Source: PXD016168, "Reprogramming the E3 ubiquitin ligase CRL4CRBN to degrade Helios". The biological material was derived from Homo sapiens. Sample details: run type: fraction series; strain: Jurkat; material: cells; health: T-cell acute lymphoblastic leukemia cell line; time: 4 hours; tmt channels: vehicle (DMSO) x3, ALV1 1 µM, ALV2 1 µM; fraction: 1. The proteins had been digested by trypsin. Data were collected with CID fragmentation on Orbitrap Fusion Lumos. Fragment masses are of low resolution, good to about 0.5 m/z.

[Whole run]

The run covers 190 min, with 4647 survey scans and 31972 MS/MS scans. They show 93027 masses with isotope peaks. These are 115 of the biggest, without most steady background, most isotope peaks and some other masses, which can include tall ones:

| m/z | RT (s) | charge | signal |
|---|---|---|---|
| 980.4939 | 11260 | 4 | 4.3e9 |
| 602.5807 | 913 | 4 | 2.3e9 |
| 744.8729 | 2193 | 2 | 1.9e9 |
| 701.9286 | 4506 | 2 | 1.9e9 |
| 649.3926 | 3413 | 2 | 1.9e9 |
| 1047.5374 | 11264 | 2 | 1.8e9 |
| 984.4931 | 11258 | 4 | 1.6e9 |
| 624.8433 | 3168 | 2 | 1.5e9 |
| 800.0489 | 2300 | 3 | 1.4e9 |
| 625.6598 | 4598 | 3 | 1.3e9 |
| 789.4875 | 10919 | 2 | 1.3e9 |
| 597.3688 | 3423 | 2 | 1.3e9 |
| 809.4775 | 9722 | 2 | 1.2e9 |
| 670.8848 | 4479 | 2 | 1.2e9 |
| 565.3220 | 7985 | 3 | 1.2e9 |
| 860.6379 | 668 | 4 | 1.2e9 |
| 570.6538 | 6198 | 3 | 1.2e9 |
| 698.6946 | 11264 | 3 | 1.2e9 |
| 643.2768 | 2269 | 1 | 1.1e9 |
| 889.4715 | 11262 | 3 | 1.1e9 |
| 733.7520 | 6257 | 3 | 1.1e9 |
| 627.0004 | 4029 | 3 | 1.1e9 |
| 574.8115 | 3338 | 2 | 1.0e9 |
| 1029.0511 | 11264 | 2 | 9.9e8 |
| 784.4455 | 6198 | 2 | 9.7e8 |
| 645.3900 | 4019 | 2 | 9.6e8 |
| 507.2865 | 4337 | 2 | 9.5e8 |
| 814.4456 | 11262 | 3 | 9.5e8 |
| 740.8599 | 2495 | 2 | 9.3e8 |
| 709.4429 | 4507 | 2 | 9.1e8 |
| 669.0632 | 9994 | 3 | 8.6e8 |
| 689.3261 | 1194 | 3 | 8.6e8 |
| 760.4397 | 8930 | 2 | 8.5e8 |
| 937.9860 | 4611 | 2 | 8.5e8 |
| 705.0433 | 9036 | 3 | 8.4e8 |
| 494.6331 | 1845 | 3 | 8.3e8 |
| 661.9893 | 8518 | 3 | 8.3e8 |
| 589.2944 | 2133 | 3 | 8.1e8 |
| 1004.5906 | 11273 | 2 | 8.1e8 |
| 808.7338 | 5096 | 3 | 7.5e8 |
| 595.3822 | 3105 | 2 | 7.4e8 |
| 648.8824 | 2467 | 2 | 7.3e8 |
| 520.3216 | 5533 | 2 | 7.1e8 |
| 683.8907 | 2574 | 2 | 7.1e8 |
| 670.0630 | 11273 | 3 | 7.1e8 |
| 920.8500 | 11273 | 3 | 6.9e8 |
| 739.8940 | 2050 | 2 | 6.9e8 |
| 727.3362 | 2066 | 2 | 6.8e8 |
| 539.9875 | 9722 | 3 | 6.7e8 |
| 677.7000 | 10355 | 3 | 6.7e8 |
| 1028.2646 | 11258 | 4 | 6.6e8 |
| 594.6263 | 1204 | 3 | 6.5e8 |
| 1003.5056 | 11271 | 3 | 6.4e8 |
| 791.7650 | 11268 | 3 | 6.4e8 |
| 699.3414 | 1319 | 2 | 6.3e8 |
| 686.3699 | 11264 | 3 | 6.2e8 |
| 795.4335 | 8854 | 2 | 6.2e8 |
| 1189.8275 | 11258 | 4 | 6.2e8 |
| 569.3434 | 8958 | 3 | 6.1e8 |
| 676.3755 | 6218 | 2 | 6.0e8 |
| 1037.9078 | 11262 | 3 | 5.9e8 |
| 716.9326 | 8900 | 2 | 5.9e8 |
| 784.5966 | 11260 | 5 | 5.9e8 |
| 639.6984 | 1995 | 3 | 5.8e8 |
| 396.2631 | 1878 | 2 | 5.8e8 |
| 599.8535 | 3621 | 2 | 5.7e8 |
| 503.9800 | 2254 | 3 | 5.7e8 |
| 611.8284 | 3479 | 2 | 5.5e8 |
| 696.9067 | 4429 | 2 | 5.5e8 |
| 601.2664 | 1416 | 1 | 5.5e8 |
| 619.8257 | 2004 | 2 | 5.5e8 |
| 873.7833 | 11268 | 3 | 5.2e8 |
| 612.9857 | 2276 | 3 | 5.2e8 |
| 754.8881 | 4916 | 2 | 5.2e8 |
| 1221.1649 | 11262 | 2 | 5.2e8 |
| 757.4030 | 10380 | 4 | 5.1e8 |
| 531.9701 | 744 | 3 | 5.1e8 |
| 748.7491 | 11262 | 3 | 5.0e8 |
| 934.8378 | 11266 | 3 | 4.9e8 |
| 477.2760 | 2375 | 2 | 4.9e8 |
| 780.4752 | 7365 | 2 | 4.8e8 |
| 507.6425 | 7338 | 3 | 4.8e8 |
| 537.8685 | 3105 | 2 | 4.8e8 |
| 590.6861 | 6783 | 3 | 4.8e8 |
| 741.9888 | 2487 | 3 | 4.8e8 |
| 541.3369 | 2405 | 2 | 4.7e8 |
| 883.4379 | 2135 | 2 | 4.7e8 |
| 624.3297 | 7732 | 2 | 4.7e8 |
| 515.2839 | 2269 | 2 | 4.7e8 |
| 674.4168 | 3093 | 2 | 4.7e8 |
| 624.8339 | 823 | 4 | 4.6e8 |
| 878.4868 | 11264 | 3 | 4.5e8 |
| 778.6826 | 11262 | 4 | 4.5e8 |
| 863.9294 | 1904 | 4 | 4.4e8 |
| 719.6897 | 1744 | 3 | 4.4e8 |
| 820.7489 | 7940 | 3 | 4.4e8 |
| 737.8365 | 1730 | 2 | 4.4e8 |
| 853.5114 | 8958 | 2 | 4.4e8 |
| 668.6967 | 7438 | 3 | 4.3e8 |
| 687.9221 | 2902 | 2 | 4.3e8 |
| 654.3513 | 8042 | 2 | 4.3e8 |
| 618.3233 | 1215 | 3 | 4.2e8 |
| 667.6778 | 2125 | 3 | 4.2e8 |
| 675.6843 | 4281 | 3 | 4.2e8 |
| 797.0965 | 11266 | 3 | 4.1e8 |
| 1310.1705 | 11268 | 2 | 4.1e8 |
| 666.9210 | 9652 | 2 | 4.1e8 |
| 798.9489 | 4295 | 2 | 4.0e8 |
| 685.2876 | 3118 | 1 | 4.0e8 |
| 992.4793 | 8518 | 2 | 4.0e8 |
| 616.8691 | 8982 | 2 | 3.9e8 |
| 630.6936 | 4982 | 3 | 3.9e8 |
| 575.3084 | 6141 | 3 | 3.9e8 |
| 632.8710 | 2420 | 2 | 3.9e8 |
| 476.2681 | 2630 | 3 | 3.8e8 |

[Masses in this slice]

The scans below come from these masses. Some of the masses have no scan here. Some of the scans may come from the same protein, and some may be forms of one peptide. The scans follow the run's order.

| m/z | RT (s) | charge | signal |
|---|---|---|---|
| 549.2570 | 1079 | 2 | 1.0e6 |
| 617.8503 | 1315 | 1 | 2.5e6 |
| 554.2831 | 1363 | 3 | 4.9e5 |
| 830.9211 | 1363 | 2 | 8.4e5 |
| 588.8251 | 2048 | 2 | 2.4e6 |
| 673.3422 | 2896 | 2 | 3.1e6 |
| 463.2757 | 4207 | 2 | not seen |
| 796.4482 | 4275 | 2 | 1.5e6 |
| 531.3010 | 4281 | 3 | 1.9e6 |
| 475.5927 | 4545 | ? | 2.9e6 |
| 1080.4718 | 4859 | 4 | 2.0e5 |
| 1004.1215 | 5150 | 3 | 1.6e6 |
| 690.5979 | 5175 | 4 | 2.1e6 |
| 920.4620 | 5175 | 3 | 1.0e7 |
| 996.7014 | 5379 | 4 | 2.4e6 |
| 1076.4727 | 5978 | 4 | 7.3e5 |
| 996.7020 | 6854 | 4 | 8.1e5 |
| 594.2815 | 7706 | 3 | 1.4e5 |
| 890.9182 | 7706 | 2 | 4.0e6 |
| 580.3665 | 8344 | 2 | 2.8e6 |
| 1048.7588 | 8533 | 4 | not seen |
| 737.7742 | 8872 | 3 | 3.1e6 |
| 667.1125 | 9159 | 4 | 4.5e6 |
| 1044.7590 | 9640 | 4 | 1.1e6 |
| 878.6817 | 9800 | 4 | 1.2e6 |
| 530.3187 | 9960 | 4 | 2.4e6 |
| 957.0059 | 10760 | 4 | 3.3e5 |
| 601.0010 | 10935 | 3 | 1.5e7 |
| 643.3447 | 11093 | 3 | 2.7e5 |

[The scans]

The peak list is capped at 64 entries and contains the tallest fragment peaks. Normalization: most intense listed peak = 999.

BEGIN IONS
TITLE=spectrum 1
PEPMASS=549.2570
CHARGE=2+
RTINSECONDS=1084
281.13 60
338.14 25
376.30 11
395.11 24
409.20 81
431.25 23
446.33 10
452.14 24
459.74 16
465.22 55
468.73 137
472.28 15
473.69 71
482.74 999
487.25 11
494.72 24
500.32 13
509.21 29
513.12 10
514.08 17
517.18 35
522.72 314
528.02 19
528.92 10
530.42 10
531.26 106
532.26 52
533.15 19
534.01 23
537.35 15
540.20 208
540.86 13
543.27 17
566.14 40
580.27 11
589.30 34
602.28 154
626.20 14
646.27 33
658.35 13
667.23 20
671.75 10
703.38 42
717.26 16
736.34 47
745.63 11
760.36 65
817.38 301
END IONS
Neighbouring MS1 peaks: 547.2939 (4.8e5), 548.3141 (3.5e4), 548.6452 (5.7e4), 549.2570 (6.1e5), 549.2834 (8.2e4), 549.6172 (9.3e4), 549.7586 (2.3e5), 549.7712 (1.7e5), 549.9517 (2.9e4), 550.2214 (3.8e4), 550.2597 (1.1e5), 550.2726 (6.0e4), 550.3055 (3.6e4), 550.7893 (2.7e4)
Possible peptides:
1. (+229.16)-GGSTGGGGGFD: 99%
Source protein: Ubiquitin carboxyl-terminal hydrolase 24 (USP24, Q9UPU5)
Annotation: 281.13 = y2, 338.14 = y3, 395.11 = y4, 431.25 = b3, 452.14 = y5, 509.21 = y6, 532.26 = b4, 533.15 = b4 isotope, 540.20 = prec-H2O^2, 566.14 = y7, 589.30 = b5, 646.27 = b6, 703.38 = b7, 736.34 = y9-H2O, 760.36 = b8, 817.38 = b9

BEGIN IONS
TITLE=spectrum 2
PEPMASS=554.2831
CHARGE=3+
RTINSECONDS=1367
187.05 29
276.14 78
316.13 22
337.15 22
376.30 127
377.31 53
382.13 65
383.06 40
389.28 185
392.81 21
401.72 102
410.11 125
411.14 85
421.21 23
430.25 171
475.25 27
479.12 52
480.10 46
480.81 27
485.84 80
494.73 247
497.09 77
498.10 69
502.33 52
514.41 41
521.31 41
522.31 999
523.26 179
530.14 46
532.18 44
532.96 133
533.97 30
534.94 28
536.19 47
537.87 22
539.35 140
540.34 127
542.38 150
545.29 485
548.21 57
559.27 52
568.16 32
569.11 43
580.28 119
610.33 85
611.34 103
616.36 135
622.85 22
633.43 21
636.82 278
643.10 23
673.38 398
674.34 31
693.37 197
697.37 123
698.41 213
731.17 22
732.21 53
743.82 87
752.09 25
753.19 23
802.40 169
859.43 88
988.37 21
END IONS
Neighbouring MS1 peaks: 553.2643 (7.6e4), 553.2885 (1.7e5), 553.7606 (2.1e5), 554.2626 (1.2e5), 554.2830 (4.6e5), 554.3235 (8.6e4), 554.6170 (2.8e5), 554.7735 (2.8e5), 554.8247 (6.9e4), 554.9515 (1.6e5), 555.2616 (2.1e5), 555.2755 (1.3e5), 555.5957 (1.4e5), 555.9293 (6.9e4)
Possible peptides:
1. (+229.16)-DAEQEGEGGGIITR: 99%
Source protein: Isoform 3 of Ligand-dependent corepressor (LCOR, Q96JN0-3)
Annotation: 276.14 = y2, 389.28 = y3, 401.72 = y8^2, 430.25 = y9^2, 485.84 = b7-H2O^2 or y10-H2O^2, 494.73 = y10^2 or b7^2, 502.33 = y4, 542.38 = y5-NH3, 545.29 = b3, 580.28 = b10^2, 616.36 = y6, 636.82 = b11^2, 673.38 = y7 or b4, 693.37 = b12^2, 743.82 = b13^2, 802.40 = b5 or y8, 859.43 = b6 or y9

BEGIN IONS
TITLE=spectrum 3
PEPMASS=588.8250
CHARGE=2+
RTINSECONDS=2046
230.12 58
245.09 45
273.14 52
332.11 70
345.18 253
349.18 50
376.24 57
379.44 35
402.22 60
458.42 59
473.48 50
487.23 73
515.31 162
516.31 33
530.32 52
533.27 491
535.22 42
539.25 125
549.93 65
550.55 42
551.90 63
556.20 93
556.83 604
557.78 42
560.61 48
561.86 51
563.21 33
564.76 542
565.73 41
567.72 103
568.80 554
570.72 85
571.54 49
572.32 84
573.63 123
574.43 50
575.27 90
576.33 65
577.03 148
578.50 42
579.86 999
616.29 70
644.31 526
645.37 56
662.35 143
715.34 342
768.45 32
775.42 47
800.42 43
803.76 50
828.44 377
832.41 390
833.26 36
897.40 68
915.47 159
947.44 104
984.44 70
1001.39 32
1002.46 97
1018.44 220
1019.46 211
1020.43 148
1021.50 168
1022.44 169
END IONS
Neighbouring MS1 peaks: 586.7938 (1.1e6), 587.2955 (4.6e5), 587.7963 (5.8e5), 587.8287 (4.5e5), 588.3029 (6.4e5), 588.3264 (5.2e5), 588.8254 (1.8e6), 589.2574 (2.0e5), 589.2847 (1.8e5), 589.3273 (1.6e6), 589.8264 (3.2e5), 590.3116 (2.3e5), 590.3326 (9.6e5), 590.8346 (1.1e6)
Possible peptides:
1. (+229.16)-DGIEALSSR: 99%
Source protein: Ubiquitin carboxyl-terminal hydrolase 24 (USP24, Q9UPU5)
Annotation: 245.09 = y2-NH3, 345.18 = b1, 349.18 = y3, 402.22 = b2, 487.23 = a3, 515.31 = b3, 533.27 = y5, 579.86 = prec-H2O^2, 616.29 = a4, 644.31 = b4, 662.35 = y6, 715.34 = b5, 775.42 = y7, 800.42 = a6, 828.44 = b6, 832.41 = y8, 833.26 = y8 isotope, 897.40 = b7-H2O, 915.47 = b7, 984.44 = b8-H2O, 1002.46 = b8

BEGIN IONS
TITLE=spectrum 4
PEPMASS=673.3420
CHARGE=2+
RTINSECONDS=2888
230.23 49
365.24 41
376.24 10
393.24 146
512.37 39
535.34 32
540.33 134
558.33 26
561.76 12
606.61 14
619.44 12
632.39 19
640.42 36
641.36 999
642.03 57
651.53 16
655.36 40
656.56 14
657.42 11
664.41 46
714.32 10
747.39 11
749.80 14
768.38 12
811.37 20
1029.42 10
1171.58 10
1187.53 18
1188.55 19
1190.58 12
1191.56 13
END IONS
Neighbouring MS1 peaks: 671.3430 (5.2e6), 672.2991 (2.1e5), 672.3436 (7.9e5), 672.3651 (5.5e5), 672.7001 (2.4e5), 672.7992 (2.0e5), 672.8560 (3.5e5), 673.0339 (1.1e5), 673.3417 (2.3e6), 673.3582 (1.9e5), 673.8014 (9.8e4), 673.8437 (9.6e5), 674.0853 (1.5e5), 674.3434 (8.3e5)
Possible peptides:
1. (+229.16)-SFAPGM(+15.99)STFR: 90%
Source protein: Ubiquitin carboxyl-terminal hydrolase 24 (USP24, Q9UPU5)
Annotation: 535.34 = b3, 640.42 = y5-NH3, 664.41 = prec-H2O^2, 811.37 = y7, 1171.58 = b9

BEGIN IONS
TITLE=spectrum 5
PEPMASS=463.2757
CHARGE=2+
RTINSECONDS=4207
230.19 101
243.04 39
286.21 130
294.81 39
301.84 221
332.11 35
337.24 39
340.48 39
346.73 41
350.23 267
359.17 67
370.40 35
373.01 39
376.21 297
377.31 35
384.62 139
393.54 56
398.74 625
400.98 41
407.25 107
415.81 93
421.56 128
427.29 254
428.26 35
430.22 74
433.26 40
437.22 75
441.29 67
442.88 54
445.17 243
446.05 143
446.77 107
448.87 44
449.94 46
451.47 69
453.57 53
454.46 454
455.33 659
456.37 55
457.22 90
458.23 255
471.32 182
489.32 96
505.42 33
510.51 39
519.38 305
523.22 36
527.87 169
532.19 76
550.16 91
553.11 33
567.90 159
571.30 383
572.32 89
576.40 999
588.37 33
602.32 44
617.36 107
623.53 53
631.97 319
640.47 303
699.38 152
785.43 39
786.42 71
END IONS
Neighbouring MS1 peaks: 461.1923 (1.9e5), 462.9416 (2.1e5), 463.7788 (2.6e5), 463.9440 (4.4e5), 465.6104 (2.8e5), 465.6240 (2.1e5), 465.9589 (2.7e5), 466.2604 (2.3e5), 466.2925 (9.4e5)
Possible peptides: unassigned

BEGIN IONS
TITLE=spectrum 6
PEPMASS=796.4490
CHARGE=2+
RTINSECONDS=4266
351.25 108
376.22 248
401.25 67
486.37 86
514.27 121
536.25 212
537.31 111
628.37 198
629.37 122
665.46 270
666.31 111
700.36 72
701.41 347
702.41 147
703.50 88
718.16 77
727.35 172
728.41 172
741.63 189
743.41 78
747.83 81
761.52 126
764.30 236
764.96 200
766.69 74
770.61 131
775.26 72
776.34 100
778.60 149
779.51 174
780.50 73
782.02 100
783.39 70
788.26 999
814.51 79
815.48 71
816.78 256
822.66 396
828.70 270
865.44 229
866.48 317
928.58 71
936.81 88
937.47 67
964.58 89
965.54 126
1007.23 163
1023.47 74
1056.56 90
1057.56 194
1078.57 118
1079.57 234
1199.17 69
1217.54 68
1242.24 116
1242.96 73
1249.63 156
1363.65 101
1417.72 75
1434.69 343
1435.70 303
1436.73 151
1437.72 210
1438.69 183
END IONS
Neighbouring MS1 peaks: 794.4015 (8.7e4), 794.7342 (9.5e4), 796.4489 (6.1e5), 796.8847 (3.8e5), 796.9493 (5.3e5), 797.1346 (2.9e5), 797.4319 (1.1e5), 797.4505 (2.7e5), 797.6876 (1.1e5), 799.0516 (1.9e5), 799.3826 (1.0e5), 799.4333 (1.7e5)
Possible peptides:
1. (+229.16)-NGLNVSIEC(+57.02)K(+229.16): 99%
Source protein: N-alpha-acetyltransferase 40 (NAA40, Q86UY6)
Annotation: 376.22 = y1, 401.25 = b2, 486.37 = a3, 514.27 = b3, 536.25 = y2, 628.37 = b4, 665.46 = y3, 666.31 = y3 isotope, 727.35 = b5, 788.26 = prec-NH3^2, 814.51 = b6, 865.44 = y5, 964.58 = y6, 1056.56 = b8, 1078.57 = y7

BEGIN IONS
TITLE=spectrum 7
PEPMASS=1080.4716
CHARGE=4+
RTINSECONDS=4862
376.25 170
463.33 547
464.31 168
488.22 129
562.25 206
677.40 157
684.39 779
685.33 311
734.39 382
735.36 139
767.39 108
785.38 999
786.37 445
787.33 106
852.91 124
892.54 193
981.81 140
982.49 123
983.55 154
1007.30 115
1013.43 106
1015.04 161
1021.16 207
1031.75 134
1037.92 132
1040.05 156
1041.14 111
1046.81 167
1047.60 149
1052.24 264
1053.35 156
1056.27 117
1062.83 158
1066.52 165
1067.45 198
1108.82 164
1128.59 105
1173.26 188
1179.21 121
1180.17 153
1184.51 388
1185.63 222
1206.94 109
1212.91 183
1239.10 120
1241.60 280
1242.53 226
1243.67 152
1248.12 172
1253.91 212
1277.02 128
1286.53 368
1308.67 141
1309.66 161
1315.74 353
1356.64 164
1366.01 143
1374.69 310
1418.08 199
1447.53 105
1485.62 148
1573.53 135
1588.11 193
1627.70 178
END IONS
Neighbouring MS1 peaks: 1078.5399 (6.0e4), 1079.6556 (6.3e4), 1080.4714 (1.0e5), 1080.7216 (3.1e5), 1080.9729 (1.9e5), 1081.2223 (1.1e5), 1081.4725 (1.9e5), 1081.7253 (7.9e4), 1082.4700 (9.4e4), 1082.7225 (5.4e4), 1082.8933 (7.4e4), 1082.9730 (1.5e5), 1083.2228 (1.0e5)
Possible peptides:
1. (+229.16)-EEPVTPTSGGGPM(+15.99)SPQDDEAEEESDNELSS(+79.97)GTGDVSK(+229.16): 30%
2. (+229.16)-EEPVTPTSGGGPM(+15.99)SPQDDEAEEES(+79.97)DNELSSGTGDVSK(+229.16): 30%
3. (+229.16)-EEPVTPTSGGGPM(+15.99)SPQDDEAEEESDNELS(+79.97)SGTGDVSK(+229.16): 20%
4. (+229.16)-EEPVTPTSGGGPM(+15.99)S(+79.97)PQDDEAEEESDNELSSGTGDVSK(+229.16): 15%
Source protein: Rab GTPase-activating protein 1-like (RABGAP1L, Q5R372)
Annotation (best match): 376.25 = y1, 463.33 = y2, 464.31 = y2 isotope, 488.22 = b2, 562.25 = y3, 677.40 = y4, 684.39 = b4, 685.33 = b4 isotope, 734.39 = y5, 735.36 = y5 isotope, 767.39 = b5-H2O, 785.38 = b5, 786.37 = b5 isotope, 852.91 = y14^2, 892.54 = y7, 983.55 = b7, 1056.27 = prec-H3PO4^4, 1179.21 = b21^2, 1184.51 = b10, 1185.63 = b10 isotope, 1241.60 = b11, 1418.08 = y24^2, 1485.62 = b13 or y12-NH3

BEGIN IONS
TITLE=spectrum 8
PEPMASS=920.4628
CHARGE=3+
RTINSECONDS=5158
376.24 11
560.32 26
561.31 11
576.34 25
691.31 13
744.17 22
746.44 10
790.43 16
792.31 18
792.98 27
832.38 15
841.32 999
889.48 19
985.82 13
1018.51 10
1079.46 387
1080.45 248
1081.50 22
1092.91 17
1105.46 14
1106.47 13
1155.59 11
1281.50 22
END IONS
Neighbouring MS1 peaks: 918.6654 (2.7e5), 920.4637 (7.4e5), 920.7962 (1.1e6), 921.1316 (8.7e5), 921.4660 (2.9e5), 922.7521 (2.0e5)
Possible peptides:
1. (+229.16)-GGSTGGGGGFDPPPAYHEVVDAEK(+229.16): 90%
Source protein: Ubiquitin carboxyl-terminal hydrolase 24 (USP24, Q9UPU5)
Annotation: 376.24 = y1, 576.34 = y3, 691.31 = y4, 744.17 = y11^2, 790.43 = y5, 841.32 = y13^2, 889.48 = y6, 1018.51 = y7, 1079.46 = b11, 1080.45 = b11 isotope, 1155.59 = y8

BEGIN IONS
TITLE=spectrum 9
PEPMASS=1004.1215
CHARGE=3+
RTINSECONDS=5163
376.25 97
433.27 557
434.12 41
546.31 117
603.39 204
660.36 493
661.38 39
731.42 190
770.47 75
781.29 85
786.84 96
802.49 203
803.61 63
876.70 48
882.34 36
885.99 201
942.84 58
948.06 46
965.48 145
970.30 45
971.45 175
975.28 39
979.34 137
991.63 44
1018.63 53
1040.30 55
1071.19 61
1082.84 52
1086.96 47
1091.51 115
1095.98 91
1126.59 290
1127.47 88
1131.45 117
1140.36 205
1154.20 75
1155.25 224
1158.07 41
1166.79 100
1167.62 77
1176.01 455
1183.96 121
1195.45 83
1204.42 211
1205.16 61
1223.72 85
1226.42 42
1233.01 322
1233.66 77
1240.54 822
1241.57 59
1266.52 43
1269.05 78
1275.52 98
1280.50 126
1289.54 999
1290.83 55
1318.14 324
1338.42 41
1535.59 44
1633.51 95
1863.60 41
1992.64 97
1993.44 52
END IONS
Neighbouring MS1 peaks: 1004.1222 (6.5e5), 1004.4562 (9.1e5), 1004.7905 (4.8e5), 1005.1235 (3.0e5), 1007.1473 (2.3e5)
Possible peptides:
1. (+229.16)-ESSTFTDENPS(+79.97)ETEESEAAGGIGK(+229.16): 70%
2. (+229.16)-ESSTFTDENPSET(+79.97)EESEAAGGIGK(+229.16): 25%
Source protein: Isoform 3 of Ligand-dependent corepressor (LCOR, Q96JN0-3)
Annotation (best match): 376.25 = y1, 433.27 = y2, 434.12 = y2 isotope, 546.31 = y3, 603.39 = y4, 660.36 = y5, 661.38 = y5 isotope, 731.42 = y6, 781.29 = b5, 802.49 = y7, 803.61 = y7 isotope, 882.34 = b6, 885.99 = y15^2, 942.84 = y16^2, 948.06 = b15-H3PO4^2, 971.45 = prec-H3PO4^3, 991.63 = b16-H3PO4^2, 1018.63 = y9, 1040.30 = b16^2, 1091.51 = b18-H3PO4^2, 1095.98 = b17-H2O^2, 1126.59 = b8, 1127.47 = b8 isotope, 1131.45 = b18-H2O^2, 1140.36 = b18^2 or y20-H3PO4^2, 1176.01 = b19^2, 1183.96 = b21-H3PO4^2, 1195.45 = b20-H2O^2, 1204.42 = b20^2, 1233.01 = b21^2, 1240.54 = b9, 1241.57 = b9 isotope, 1269.05 = b23-H3PO4^2, 1280.50 = b22-H2O^2, 1289.54 = b22^2, 1318.14 = b23^2, 1535.59 = b12-H3PO4, 1633.51 = b12, 1863.60 = b14, 1992.64 = b15

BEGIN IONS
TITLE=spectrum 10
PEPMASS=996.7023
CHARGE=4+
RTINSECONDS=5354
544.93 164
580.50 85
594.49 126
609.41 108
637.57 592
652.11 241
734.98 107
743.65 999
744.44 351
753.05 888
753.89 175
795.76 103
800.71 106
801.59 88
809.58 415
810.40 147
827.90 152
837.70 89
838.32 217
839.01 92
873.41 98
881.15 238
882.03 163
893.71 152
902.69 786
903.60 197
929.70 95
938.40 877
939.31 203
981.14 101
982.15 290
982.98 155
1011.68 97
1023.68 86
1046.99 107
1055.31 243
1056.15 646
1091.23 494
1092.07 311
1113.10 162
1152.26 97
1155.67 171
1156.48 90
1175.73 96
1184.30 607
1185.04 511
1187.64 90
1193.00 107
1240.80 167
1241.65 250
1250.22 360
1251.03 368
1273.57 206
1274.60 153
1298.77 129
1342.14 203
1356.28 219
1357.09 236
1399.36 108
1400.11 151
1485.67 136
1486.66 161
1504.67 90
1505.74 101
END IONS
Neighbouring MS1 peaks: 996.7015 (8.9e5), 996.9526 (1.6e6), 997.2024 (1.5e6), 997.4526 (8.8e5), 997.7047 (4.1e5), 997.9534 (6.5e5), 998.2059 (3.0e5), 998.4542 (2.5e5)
Possible peptides:
1. (+229.16)-IEHTYTGGVDSDLGEAM(+15.99)SDC(+57.02)DPDGPLMC(+57.02)HTTK(+229.16): 99%
Source protein: 116 kDa U5 small nuclear ribonucleoprotein component (EFTUD2, Q15029)
Annotation: 544.93 = b8^2, 594.49 = b9^2, 609.41 = b3, 637.57 = y9^2, 652.11 = b10^2, 743.65 = y11^2, 753.05 = b12^2, 809.58 = b13^2, 873.41 = b5, 881.15 = y13^2, 902.69 = b15^2, 938.40 = b16^2 or y14^2, 982.15 = y15^2, 1011.68 = b17^2, 1055.31 = b18^2 or y16^2, 1091.23 = y17^2, 1155.67 = y18^2, 1184.30 = y19^2, 1187.64 = b9, 1193.00 = b20^2, 1240.80 = y20^2, 1250.22 = b21^2, 1273.57 = y9, 1274.60 = y9 isotope, 1298.77 = b22^2, 1356.28 = b23^2, 1399.36 = y23^2, 1485.67 = y11, 1486.66 = b12-H2O, 1504.67 = b12, 1505.74 = y26^2

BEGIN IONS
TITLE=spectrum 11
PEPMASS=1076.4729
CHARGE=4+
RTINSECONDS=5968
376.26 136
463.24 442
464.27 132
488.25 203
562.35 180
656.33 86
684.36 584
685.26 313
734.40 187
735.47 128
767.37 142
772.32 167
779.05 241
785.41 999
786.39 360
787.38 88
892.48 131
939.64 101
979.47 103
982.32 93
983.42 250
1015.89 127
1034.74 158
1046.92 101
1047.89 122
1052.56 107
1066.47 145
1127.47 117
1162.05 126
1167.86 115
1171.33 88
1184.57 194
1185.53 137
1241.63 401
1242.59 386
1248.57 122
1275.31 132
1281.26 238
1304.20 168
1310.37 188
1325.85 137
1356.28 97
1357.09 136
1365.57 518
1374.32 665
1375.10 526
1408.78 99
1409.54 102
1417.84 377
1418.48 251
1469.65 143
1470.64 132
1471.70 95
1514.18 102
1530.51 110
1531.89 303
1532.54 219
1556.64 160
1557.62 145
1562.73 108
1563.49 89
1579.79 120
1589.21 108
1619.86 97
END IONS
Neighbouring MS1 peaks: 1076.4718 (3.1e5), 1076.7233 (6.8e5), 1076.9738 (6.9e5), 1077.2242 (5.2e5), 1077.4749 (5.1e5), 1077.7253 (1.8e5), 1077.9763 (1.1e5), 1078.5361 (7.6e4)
Possible peptides:
1. (+229.16)-EEPVTPTSGGGPMSPQDDEAEEES(+79.97)DNELSSGTGDVSK(+229.16): 45%
2. (+229.16)-EEPVTPTSGGGPMS(+79.97)PQDDEAEEESDNELSSGTGDVSK(+229.16): 35%
3. anything else: 20%
Source protein: Rab GTPase-activating protein 1-like (RABGAP1L, Q5R372), if the peptide is right
Annotation (best match): 376.26 = y1, 463.24 = y2, 464.27 = y2 isotope, 488.25 = b2, 562.35 = y3, 656.33 = a4, 684.36 = b4, 685.26 = b4 isotope, 734.40 = y5, 767.37 = b5-H2O, 779.05 = b14^2, 785.41 = b5, 786.39 = b5 isotope, 892.48 = y7, 979.47 = y8, 983.42 = b7, 1052.56 = b8-H2O, 1066.47 = y9, 1127.47 = b9, 1162.05 = b21-H2O^2, 1171.33 = b21^2, 1184.57 = b10, 1185.53 = b10 isotope, 1241.63 = b11, 1242.59 = b11 isotope, 1325.85 = y22^2, 1374.32 = y23^2, 1417.84 = y24^2, 1469.65 = b13, 1470.64 = b13 isotope, 1531.89 = y26^2, 1556.64 = b14, 1557.62 = b14 isotope, 1562.73 = b27^2, 1579.79 = y28-H2O^2

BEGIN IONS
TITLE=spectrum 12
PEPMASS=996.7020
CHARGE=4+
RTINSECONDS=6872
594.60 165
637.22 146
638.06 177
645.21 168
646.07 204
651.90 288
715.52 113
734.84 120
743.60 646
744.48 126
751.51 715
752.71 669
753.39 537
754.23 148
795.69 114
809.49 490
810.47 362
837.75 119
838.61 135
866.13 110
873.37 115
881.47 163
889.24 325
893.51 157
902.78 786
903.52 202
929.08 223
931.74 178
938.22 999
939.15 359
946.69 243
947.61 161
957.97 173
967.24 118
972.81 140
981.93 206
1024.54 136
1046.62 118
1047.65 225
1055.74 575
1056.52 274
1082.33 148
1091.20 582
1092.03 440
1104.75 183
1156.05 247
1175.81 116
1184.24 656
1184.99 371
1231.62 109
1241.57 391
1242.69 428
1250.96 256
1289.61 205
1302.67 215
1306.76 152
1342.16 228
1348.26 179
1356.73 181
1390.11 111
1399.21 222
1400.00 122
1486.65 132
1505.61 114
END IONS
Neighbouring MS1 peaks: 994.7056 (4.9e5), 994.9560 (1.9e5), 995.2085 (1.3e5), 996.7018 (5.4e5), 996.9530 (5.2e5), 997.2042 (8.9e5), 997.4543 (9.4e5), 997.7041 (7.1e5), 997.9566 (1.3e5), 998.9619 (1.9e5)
Same precursor as scan 10, but 25 min later. A modification may sit on another residue here, which would move the fragments between the two sites. Recurring here: scan 10's b9^2, b10^2, b13^2, b15^2, y17^2, y19^2, y23^2 and y26^2.
Possible peptides:
1. (+229.16)-IEHTYTGGVDSDLGEAMSDC(+57.02)DPDGPLM(+15.99)C(+57.02)HTTK(+229.16): 98%
Source protein: 116 kDa U5 small nuclear ribonucleoprotein component (EFTUD2, Q15029)
Annotation: 594.60 = b9^2, 651.90 = b10^2, 715.52 = y4, 751.51 = y11^2, 809.49 = b13^2, 873.37 = b5, 902.78 = b15^2, 929.08 = b16-H2O^2, 938.22 = b16^2, 1055.74 = y16^2, 1091.20 = y17^2, 1104.75 = b19^2, 1184.24 = y19^2, 1289.61 = y9, 1302.67 = b10, 1348.26 = b23^2, 1399.21 = y23^2, 1486.65 = b12-H2O, 1505.61 = y26^2

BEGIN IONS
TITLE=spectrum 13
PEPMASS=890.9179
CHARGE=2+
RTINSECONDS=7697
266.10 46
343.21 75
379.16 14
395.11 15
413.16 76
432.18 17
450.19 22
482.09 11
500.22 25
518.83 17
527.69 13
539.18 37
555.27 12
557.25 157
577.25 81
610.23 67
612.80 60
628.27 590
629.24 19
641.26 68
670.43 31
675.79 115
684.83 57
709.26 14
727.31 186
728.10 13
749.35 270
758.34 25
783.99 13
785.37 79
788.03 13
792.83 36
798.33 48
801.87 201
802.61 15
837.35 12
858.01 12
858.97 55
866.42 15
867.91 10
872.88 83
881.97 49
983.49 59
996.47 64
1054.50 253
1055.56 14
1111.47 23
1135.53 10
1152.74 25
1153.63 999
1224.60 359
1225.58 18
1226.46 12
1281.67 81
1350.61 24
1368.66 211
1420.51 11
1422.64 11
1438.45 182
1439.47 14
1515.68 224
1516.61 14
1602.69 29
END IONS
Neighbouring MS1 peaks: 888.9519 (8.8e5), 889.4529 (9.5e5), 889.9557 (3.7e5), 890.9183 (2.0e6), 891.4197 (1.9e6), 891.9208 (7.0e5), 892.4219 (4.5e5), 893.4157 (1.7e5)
Possible peptides:
1. (+229.16)-LPDDDPTAVAGSFSC(+57.02): 99%
Source protein: Coatomer subunit gamma-2 (COPG2, Q9UBF2)
Annotation: 266.10 = y2, 343.21 = b1, 413.16 = y3, 500.22 = y4, 539.18 = y5-H2O, 557.25 = y5, 610.23 = y6-H2O, 628.27 = y6, 629.24 = y6 isotope, 670.43 = b4, 709.26 = y7-H2O, 727.31 = y7, 785.37 = b5, 798.33 = y8, 881.97 = prec-H2O^2, 983.49 = b7, 996.47 = y10, 1054.50 = b8, 1055.56 = b8 isotope, 1111.47 = y11, 1153.63 = b9, 1224.60 = b10, 1225.58 = b10 isotope, 1281.67 = b11, 1350.61 = b12-H2O, 1368.66 = b12, 1438.45 = y14, 1439.47 = y14 isotope, 1515.68 = b13, 1516.61 = b13 isotope, 1602.69 = b14

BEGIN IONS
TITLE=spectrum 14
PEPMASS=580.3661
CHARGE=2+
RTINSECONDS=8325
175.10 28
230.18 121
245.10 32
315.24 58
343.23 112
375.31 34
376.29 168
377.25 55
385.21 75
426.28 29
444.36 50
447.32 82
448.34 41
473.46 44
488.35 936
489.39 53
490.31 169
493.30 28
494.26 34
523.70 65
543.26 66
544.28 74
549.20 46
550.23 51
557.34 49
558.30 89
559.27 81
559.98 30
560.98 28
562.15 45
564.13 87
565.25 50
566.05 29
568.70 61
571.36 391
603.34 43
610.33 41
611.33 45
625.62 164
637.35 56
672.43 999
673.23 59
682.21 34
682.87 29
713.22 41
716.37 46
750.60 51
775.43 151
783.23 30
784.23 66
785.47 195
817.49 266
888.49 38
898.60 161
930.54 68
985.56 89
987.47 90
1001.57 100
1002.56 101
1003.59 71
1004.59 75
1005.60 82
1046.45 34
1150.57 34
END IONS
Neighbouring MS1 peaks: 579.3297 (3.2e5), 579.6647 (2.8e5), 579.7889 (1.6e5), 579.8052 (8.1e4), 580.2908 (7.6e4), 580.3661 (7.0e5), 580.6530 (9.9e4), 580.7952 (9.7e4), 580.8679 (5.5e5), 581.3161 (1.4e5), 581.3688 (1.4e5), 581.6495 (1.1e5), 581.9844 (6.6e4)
Possible peptides:
1. (+229.16)-ITLDLLSR: 99%
Source protein: AF4/FMR2 family member 1 (AFF1, P51825)
Annotation: 175.10 = y1, 245.10 = y2-NH3, 315.24 = a1, 343.23 = b1, 375.31 = y3, 426.28 = b2-H2O, 444.36 = b2, 488.35 = y4, 489.39 = y4 isotope, 557.34 = b3, 571.36 = prec-H2O^2, 603.34 = y5, 672.43 = b4, 673.23 = b4 isotope, 716.37 = y6, 785.47 = b5, 817.49 = y7, 898.60 = b6, 985.56 = b7

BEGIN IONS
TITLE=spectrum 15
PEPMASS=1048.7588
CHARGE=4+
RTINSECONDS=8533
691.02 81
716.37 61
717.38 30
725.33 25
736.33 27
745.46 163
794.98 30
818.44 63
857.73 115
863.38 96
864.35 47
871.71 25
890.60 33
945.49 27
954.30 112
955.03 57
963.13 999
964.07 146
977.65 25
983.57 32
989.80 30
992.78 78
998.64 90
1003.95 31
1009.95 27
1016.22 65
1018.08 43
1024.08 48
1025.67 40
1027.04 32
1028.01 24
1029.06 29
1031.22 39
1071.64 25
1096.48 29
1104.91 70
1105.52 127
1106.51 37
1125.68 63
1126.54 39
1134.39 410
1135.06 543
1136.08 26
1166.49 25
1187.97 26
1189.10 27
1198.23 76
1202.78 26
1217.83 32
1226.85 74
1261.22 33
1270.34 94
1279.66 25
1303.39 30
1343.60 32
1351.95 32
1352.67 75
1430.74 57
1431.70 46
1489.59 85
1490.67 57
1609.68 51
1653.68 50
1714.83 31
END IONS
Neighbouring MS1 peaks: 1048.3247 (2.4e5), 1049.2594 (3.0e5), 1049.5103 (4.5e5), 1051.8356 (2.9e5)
Possible peptides:
1. (+229.16)-NDGSIM(+15.99)NSTNTSSVSGWVNAPPAAVPANTGWGDSNNK(+229.16): 90%
Source protein: Trinucleotide repeat-containing gene 6C protein (TNRC6C, Q9HCJ0)
Annotation: 691.02 = b11^2, 716.37 = b5, 717.38 = b5 isotope, 745.46 = y12^2, 863.38 = y6 or b6, 963.13 = y17^2, 998.64 = y18^2, 1105.52 = y20^2, 1134.39 = b20^2, 1198.23 = y21^2, 1270.34 = y23^2, 1279.66 = b10, 1489.59 = y12, 1490.67 = y12 isotope, 1653.68 = b14

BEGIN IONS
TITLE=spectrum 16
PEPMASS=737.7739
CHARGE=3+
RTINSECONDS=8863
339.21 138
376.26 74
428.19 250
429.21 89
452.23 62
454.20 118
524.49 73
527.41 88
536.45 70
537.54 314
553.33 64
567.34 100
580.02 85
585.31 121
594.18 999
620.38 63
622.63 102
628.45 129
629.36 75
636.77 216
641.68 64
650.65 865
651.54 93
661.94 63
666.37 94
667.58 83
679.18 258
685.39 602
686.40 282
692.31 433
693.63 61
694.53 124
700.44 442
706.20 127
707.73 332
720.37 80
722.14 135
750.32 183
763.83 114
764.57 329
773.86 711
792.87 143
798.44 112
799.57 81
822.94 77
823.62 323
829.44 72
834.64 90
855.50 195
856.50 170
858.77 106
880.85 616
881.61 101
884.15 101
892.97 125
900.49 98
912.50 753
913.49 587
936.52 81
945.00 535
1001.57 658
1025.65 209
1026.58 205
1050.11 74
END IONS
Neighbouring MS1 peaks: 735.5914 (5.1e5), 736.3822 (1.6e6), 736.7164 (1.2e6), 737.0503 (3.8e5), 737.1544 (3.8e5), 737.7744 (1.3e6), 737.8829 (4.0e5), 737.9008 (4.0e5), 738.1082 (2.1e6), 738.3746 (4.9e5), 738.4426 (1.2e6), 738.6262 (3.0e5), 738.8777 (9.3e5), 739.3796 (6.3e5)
Possible peptides:
1. LPLQDVYK(+229.16)IGGIGTVPVGR: 99%
Source protein: Elongation factor 1-alpha 1 (EEF1A1, P68104) (or a close relative)
Annotation: 428.19 = y4 or y9^2, 452.23 = b4, 527.41 = y5, 567.34 = b5, 594.18 = b8^2, 628.45 = y6, 650.65 = b9^2, 666.37 = b6, 679.18 = b10^2, 685.39 = y7, 686.40 = y7 isotope, 692.31 = y12^2, 700.44 = y18^3, 707.73 = b11^2, 773.86 = y13^2, 798.44 = y8, 822.94 = y14^2, 829.44 = b7, 855.50 = y9, 880.85 = y15^2, 912.50 = y10, 945.00 = y16^2, 1001.57 = y17^2, 1025.65 = y11, 1050.11 = y18^2

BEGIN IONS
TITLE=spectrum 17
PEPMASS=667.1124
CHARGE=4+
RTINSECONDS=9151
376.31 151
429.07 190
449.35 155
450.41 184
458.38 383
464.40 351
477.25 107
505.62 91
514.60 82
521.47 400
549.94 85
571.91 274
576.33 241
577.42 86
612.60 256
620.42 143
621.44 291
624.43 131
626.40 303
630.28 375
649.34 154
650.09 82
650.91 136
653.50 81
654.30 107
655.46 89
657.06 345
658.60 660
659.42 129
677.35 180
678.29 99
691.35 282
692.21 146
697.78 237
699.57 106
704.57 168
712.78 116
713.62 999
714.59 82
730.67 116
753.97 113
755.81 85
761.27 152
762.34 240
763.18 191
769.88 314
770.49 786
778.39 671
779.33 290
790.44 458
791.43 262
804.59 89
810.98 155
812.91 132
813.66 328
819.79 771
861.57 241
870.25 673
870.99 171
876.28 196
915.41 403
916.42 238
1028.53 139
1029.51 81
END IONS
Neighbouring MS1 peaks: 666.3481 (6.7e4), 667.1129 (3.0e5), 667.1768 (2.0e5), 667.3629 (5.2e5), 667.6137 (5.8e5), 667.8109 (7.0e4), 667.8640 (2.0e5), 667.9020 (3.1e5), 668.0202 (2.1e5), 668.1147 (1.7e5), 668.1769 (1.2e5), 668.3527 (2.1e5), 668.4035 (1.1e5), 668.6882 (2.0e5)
Possible peptides:
1. (+229.16)-EFGNLHNTVALLVLHSDVSSQR: 99%
Source protein: Ubiquitin carboxyl-terminal hydrolase 24 (USP24, Q9UPU5)
Annotation: 458.38 = y8^2, 464.40 = b6^2, 477.25 = y4, 521.47 = b7^2, 571.91 = b8^2, 576.33 = y5, 577.42 = y5 isotope, 626.40 = y17^3, 630.28 = b15^3, 649.34 = a4, 657.06 = b10^2, 677.35 = b4 or y12^2, 691.35 = y6, 692.21 = y6 isotope, 713.62 = b11^2, 769.88 = b12^2 or y21^3, 778.39 = y7, 779.33 = y7 isotope, 790.44 = b5, 791.43 = b5 isotope, 812.91 = y15^2, 819.79 = b13^2, 870.25 = y16^2, 876.28 = b14^2, 915.41 = y8, 916.42 = y8 isotope, 1028.53 = y9, 1029.51 = y9 isotope

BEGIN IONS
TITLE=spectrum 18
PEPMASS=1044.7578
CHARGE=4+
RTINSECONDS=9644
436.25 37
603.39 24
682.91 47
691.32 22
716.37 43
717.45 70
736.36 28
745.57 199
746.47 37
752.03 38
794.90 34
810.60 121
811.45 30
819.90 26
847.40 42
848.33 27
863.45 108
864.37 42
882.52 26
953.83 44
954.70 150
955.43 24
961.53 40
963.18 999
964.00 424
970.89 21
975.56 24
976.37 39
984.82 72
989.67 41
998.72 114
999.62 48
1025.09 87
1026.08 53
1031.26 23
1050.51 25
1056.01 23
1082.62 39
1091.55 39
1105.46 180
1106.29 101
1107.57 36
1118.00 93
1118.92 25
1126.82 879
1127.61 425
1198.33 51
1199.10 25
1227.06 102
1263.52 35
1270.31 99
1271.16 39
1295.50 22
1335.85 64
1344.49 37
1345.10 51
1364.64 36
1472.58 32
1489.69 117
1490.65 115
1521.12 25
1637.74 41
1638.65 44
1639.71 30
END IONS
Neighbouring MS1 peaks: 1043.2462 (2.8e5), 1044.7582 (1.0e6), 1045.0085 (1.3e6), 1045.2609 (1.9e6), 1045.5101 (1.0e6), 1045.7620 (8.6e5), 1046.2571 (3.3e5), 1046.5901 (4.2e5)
Against scan 15, the neutral mass is about 16.00 Da lighter. Shared peaks include that scan's b5, y12, y12^2, y17^2, y18^2, y20^2, y21^2 and y23^2. Shifted by that mass, divided by the ion's charge: scan 15's b10 to 1263.52, b14 to 1637.74, b20^2 to 1126.82.
Possible peptides:
1. (+229.16)-NDGSIMNSTNTSSVSGWVNAPPAAVPANTGWGDSNNK(+229.16): 99%
Source protein: Trinucleotide repeat-containing gene 6C protein (TNRC6C, Q9HCJ0)
Annotation: 603.39 = b4, 691.32 = y4, 716.37 = b5, 745.57 = y12^2, 794.90 = y13^2, 847.40 = b6, 848.33 = b6 isotope, 863.45 = y6, 864.37 = y6 isotope, 961.53 = b7, 963.18 = y17^2, 998.72 = y18^2, 1025.09 = b18-H2O^2, 1105.46 = y20^2, 1118.00 = b20-H2O^2 or b20-NH3^2, 1126.82 = b20^2, 1198.33 = y21^2, 1227.06 = y22^2, 1263.52 = b10, 1270.31 = y23^2, 1364.64 = b11, 1489.69 = y12, 1490.65 = y12 isotope, 1637.74 = b14, 1638.65 = b14 isotope

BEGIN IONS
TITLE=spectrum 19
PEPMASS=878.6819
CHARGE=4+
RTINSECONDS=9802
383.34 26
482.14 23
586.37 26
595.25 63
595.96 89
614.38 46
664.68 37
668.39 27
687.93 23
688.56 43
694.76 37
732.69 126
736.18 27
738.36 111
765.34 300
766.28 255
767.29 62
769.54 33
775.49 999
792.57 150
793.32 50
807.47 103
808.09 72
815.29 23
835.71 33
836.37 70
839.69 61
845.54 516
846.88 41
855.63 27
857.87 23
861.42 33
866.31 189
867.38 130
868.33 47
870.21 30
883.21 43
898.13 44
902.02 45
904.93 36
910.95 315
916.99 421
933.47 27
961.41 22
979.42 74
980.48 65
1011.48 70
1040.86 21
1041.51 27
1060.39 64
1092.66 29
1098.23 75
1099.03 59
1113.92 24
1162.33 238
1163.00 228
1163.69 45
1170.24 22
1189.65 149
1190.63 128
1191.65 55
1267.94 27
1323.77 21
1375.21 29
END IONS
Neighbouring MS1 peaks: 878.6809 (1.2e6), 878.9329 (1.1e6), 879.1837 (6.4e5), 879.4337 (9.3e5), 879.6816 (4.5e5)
Possible peptides:
1. (+229.16)-C(+57.02)GLGYHQQC(+57.02)HIPIAGSADQPLLTPWFC(+57.02)R: 99%
Source protein: PHD finger protein 19 (PHF19, Q5T6S3)
Annotation: 482.14 = y3, 595.25 = y9^2, 668.39 = y4, 732.69 = b18^3, 765.34 = y5, 775.49 = b19^3, 792.57 = b11^2, 807.47 = b20^3, 845.54 = b21^3, 866.31 = y6, 867.38 = y6 isotope, 979.42 = y7, 1092.66 = y8, 1162.33 = b19^2, 1170.24 = y20^2, 1189.65 = y9, 1190.63 = y9 isotope, 1323.77 = b22^2

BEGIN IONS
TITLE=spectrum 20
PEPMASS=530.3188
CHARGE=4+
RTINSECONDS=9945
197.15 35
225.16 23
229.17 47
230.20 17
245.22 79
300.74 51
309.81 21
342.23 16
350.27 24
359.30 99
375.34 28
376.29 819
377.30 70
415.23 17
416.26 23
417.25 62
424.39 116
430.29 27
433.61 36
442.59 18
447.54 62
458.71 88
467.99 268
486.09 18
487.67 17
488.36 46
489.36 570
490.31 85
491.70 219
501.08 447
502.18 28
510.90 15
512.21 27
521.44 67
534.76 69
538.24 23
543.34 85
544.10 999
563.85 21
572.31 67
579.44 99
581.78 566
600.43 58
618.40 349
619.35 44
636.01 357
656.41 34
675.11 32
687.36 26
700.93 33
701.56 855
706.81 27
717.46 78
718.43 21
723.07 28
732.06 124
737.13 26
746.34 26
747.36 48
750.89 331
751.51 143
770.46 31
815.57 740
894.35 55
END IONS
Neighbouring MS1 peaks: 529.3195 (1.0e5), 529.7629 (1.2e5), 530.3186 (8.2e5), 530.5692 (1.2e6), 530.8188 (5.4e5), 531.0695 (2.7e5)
Possible peptides:
1. (+229.16)-AELINIHHLMVELK(+229.16): 99%
Source protein: Vacuolar protein sorting-associated protein 52 homolog (VPS52, Q8N1B4)
Annotation: 245.22 = y2^2, 359.30 = y4^2 or y1-NH3, 376.29 = y1, 377.30 = y1 isotope, 424.39 = b9^3, 430.29 = b2, 467.99 = b10^3, 489.36 = y2, 490.31 = y2 isotope, 501.08 = b11^3, 543.34 = b3, 544.10 = b12^3, 579.44 = b8^2, 581.78 = b13^3, 600.43 = y3-H2O, 618.40 = y3, 619.35 = y3 isotope, 636.01 = b9^2, 656.41 = b4, 701.56 = b10^2, 717.46 = y4, 718.43 = y4 isotope, 732.06 = y10^2, 750.89 = b11^2, 770.46 = b5, 815.57 = b12^2

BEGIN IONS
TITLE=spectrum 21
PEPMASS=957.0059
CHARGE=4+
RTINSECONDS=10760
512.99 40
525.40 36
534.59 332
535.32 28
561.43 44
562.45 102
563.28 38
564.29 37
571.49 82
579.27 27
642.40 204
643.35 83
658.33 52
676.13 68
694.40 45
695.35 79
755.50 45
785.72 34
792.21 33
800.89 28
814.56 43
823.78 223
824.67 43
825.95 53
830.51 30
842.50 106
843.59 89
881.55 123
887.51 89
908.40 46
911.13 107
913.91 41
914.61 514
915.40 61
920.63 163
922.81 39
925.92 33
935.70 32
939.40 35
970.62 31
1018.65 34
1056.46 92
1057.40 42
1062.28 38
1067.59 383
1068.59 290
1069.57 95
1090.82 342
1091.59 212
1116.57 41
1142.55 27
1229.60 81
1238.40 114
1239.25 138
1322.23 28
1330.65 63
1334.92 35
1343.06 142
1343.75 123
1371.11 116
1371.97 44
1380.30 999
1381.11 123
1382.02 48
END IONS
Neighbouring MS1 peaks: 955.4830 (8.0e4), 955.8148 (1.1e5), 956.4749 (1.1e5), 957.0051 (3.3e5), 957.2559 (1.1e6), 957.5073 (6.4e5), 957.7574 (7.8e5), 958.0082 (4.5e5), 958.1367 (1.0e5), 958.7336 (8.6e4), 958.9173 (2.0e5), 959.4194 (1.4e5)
Possible peptides:
1. (+229.16)-SGHFPWTVPSQEYSHPLPPTPSVPQSLPSLAVR: 90%
Source protein: E3 ubiquitin-protein ligase TRIM8 (TRIM8, Q9BZR9)
Annotation: 534.59 = y10^2, 571.49 = b8^2, 642.40 = y6, 643.35 = y6 isotope, 658.33 = b4, 823.78 = y16^2, 842.50 = y8, 970.62 = y9, 1067.59 = y10, 1068.59 = y10 isotope, 1090.82 = b17^2, 1229.60 = b20-NH3^2 or b20-H2O^2, 1238.40 = b20^2 or b9, 1343.06 = y25^2, 1371.11 = b23-H2O^2 or b23-NH3^2

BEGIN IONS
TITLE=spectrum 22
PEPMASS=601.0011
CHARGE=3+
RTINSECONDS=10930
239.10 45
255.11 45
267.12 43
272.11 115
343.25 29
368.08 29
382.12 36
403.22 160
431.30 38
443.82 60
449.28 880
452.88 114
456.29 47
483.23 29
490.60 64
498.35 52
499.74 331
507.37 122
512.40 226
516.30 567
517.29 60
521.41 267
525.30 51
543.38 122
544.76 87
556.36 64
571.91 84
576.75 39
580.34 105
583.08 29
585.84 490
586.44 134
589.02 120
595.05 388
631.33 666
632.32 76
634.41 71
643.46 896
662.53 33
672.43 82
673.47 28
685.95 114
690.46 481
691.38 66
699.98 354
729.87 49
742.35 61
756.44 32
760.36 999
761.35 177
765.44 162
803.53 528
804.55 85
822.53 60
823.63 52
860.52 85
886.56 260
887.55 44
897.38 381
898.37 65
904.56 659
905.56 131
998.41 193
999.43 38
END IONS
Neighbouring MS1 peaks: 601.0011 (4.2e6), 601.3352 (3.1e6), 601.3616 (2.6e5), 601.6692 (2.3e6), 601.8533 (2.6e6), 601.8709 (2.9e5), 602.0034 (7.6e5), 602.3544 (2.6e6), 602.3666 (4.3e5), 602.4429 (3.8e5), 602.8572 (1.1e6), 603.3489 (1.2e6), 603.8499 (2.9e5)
Possible peptides:
1. (+229.16)-LISFLTHEDIMPR: 99%
Source protein: Sterile alpha motif domain-containing protein 9 (SAMD9, Q5K651)
Annotation: 255.11 = y2-NH3, 272.11 = y2, 343.25 = b1, 403.22 = y3, 449.28 = y7^2, 452.88 = b6^2, 456.29 = b2, 498.35 = y4-H2O, 499.74 = y8^2, 512.40 = b7-H2O^2, 516.30 = y4, 517.29 = y4 isotope, 521.41 = b7^2, 525.30 = b3-H2O, 543.38 = b3, 556.36 = y9^2, 585.84 = b8^2, 595.05 = prec-H2O^3, 631.33 = y5, 632.32 = y5 isotope, 643.46 = b9^2, 672.43 = b4-H2O, 690.46 = b4, 691.38 = b4 isotope, 699.98 = b10^2, 729.87 = y12^2, 742.35 = y6-H2O, 756.44 = b11-H2O^2, 760.36 = y6, 761.35 = y6 isotope, 765.44 = b11^2, 803.53 = b5, 804.55 = b5 isotope, 886.56 = b6-H2O, 887.55 = b6-H2O isotope, 897.38 = y7, 898.37 = y7 isotope, 904.56 = b6, 905.56 = b6 isotope, 998.41 = y8, 999.43 = y8 isotope

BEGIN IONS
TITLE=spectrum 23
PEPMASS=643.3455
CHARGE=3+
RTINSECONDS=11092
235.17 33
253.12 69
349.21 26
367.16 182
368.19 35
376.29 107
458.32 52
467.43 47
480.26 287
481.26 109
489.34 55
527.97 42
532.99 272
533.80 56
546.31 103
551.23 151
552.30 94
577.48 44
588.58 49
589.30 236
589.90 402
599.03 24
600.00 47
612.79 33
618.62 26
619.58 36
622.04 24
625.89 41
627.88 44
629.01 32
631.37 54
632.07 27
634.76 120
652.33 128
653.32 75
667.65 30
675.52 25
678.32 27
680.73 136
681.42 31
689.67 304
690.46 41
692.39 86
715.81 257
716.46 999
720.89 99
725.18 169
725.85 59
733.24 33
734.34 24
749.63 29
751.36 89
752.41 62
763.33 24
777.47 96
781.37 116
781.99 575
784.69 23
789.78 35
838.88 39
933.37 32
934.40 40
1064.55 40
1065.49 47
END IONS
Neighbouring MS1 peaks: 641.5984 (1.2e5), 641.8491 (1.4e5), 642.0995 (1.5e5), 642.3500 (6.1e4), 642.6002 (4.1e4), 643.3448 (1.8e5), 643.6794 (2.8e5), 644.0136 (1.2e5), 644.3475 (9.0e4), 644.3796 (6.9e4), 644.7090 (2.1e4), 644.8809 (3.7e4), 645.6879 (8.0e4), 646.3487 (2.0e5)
Possible peptides:
1. (+229.16)-LM(+15.99)NESLMLVTALNPH: 85%
2. (+229.16)-LMNESLM(+15.99)LVTALNPH: 15%
Source protein: Fumarate hydratase, mitochondrial (FH, P07954)
Annotation (best match): 253.12 = y2, 367.16 = y3, 368.19 = y3 isotope, 376.29 = y7^2, 480.26 = y4, 481.26 = y4 isotope, 532.99 = b7^2, 551.23 = y5, 589.30 = b8^2 or y11-H2O^2, 652.33 = y6, 689.67 = b10^2, 715.81 = b11-H2O^2, 725.18 = b11^2, 751.36 = y7, 781.37 = b12^2, 1064.55 = b7

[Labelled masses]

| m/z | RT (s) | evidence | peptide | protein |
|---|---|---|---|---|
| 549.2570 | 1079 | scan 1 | (+229.16)-GGSTGGGGGFD | USP24 |
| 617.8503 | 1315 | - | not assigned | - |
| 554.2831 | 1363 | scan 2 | (+229.16)-DAEQEGEGGGIITR | LCOR |
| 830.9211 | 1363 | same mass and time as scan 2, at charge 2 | (+229.16)-DAEQEGEGGGIITR | LCOR |
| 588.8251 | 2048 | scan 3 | (+229.16)-DGIEALSSR | USP24 |
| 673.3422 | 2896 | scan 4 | (+229.16)-SFAPGM(+15.99)STFR | USP24 |
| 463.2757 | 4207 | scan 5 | not assigned | - |
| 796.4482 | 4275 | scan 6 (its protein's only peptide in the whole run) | (+229.16)-NGLNVSIEC(+57.02)K(+229.16) | NAA40 (rests on one peptide) |
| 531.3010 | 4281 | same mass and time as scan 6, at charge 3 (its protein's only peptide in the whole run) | (+229.16)-NGLNVSIEC(+57.02)K(+229.16) | NAA40 (rests on one peptide) |
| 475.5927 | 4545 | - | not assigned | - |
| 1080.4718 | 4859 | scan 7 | (+229.16)-EEPVTPTSGGGPM(+15.99)SPQDDEAEEESDNELSS(+79.97)GTGDVSK(+229.16) (site uncertain) | RABGAP1L |
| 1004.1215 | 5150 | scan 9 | (+229.16)-ESSTFTDENPS(+79.97)ETEESEAAGGIGK(+229.16) (site uncertain) | LCOR |
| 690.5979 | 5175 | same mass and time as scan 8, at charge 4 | (+229.16)-GGSTGGGGGFDPPPAYHEVVDAEK(+229.16) | USP24 |
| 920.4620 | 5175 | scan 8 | (+229.16)-GGSTGGGGGFDPPPAYHEVVDAEK(+229.16) | USP24 |
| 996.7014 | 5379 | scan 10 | (+229.16)-IEHTYTGGVDSDLGEAM(+15.99)SDC(+57.02)DPDGPLMC(+57.02)HTTK(+229.16) | EFTUD2 |
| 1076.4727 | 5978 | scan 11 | (+229.16)-EEPVTPTSGGGPMSPQDDEAEEES(+79.97)DNELSSGTGDVSK(+229.16) (only a guess) | RABGAP1L, if the peptide is right |
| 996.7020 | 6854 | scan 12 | (+229.16)-IEHTYTGGVDSDLGEAMSDC(+57.02)DPDGPLM(+15.99)C(+57.02)HTTK(+229.16) | EFTUD2 |
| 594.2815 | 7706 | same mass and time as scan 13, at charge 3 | (+229.16)-LPDDDPTAVAGSFSC(+57.02) | COPG2 |
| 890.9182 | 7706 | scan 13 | (+229.16)-LPDDDPTAVAGSFSC(+57.02) | COPG2 |
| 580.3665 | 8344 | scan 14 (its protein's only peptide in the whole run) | (+229.16)-ITLDLLSR | AFF1 (rests on one peptide) |
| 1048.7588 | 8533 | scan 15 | (+229.16)-NDGSIM(+15.99)NSTNTSSVSGWVNAPPAAVPANTGWGDSNNK(+229.16) | TNRC6C |
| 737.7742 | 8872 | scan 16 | LPLQDVYK(+229.16)IGGIGTVPVGR | EEF1A1 (or a close relative) |
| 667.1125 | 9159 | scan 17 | (+229.16)-EFGNLHNTVALLVLHSDVSSQR | USP24 |
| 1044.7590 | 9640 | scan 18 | (+229.16)-NDGSIMNSTNTSSVSGWVNAPPAAVPANTGWGDSNNK(+229.16) | TNRC6C |
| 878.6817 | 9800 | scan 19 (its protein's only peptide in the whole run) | (+229.16)-C(+57.02)GLGYHQQC(+57.02)HIPIAGSADQPLLTPWFC(+57.02)R | PHF19 (rests on one peptide) |
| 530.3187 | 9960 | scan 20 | (+229.16)-AELINIHHLMVELK(+229.16) | VPS52 |
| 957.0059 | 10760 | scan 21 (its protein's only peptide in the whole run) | (+229.16)-SGHFPWTVPSQEYSHPLPPTPSVPQSLPSLAVR | TRIM8 (rests on one peptide) |
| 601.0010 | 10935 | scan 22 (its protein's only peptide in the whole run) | (+229.16)-LISFLTHEDIMPR | SAMD9 (rests on one peptide) |
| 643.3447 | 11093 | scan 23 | (+229.16)-LM(+15.99)NESLMLVTALNPH (site uncertain) | FH |

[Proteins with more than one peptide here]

- Scans 1, 3, 4, 8 and 17: 5 peptides of Ubiquitin carboxyl-terminal hydrolase 24 (USP24, Q9UPU5). These scans cover residues 86-109, 1164-1173, 1263-1271 and 2336-2357 of its 2620 residues.
- Scans 2 and 9: 2 peptides of Isoform 3 of Ligand-dependent corepressor (LCOR, Q96JN0-3). These scans cover residues 749-772 and 896-909 of its 1557 residues.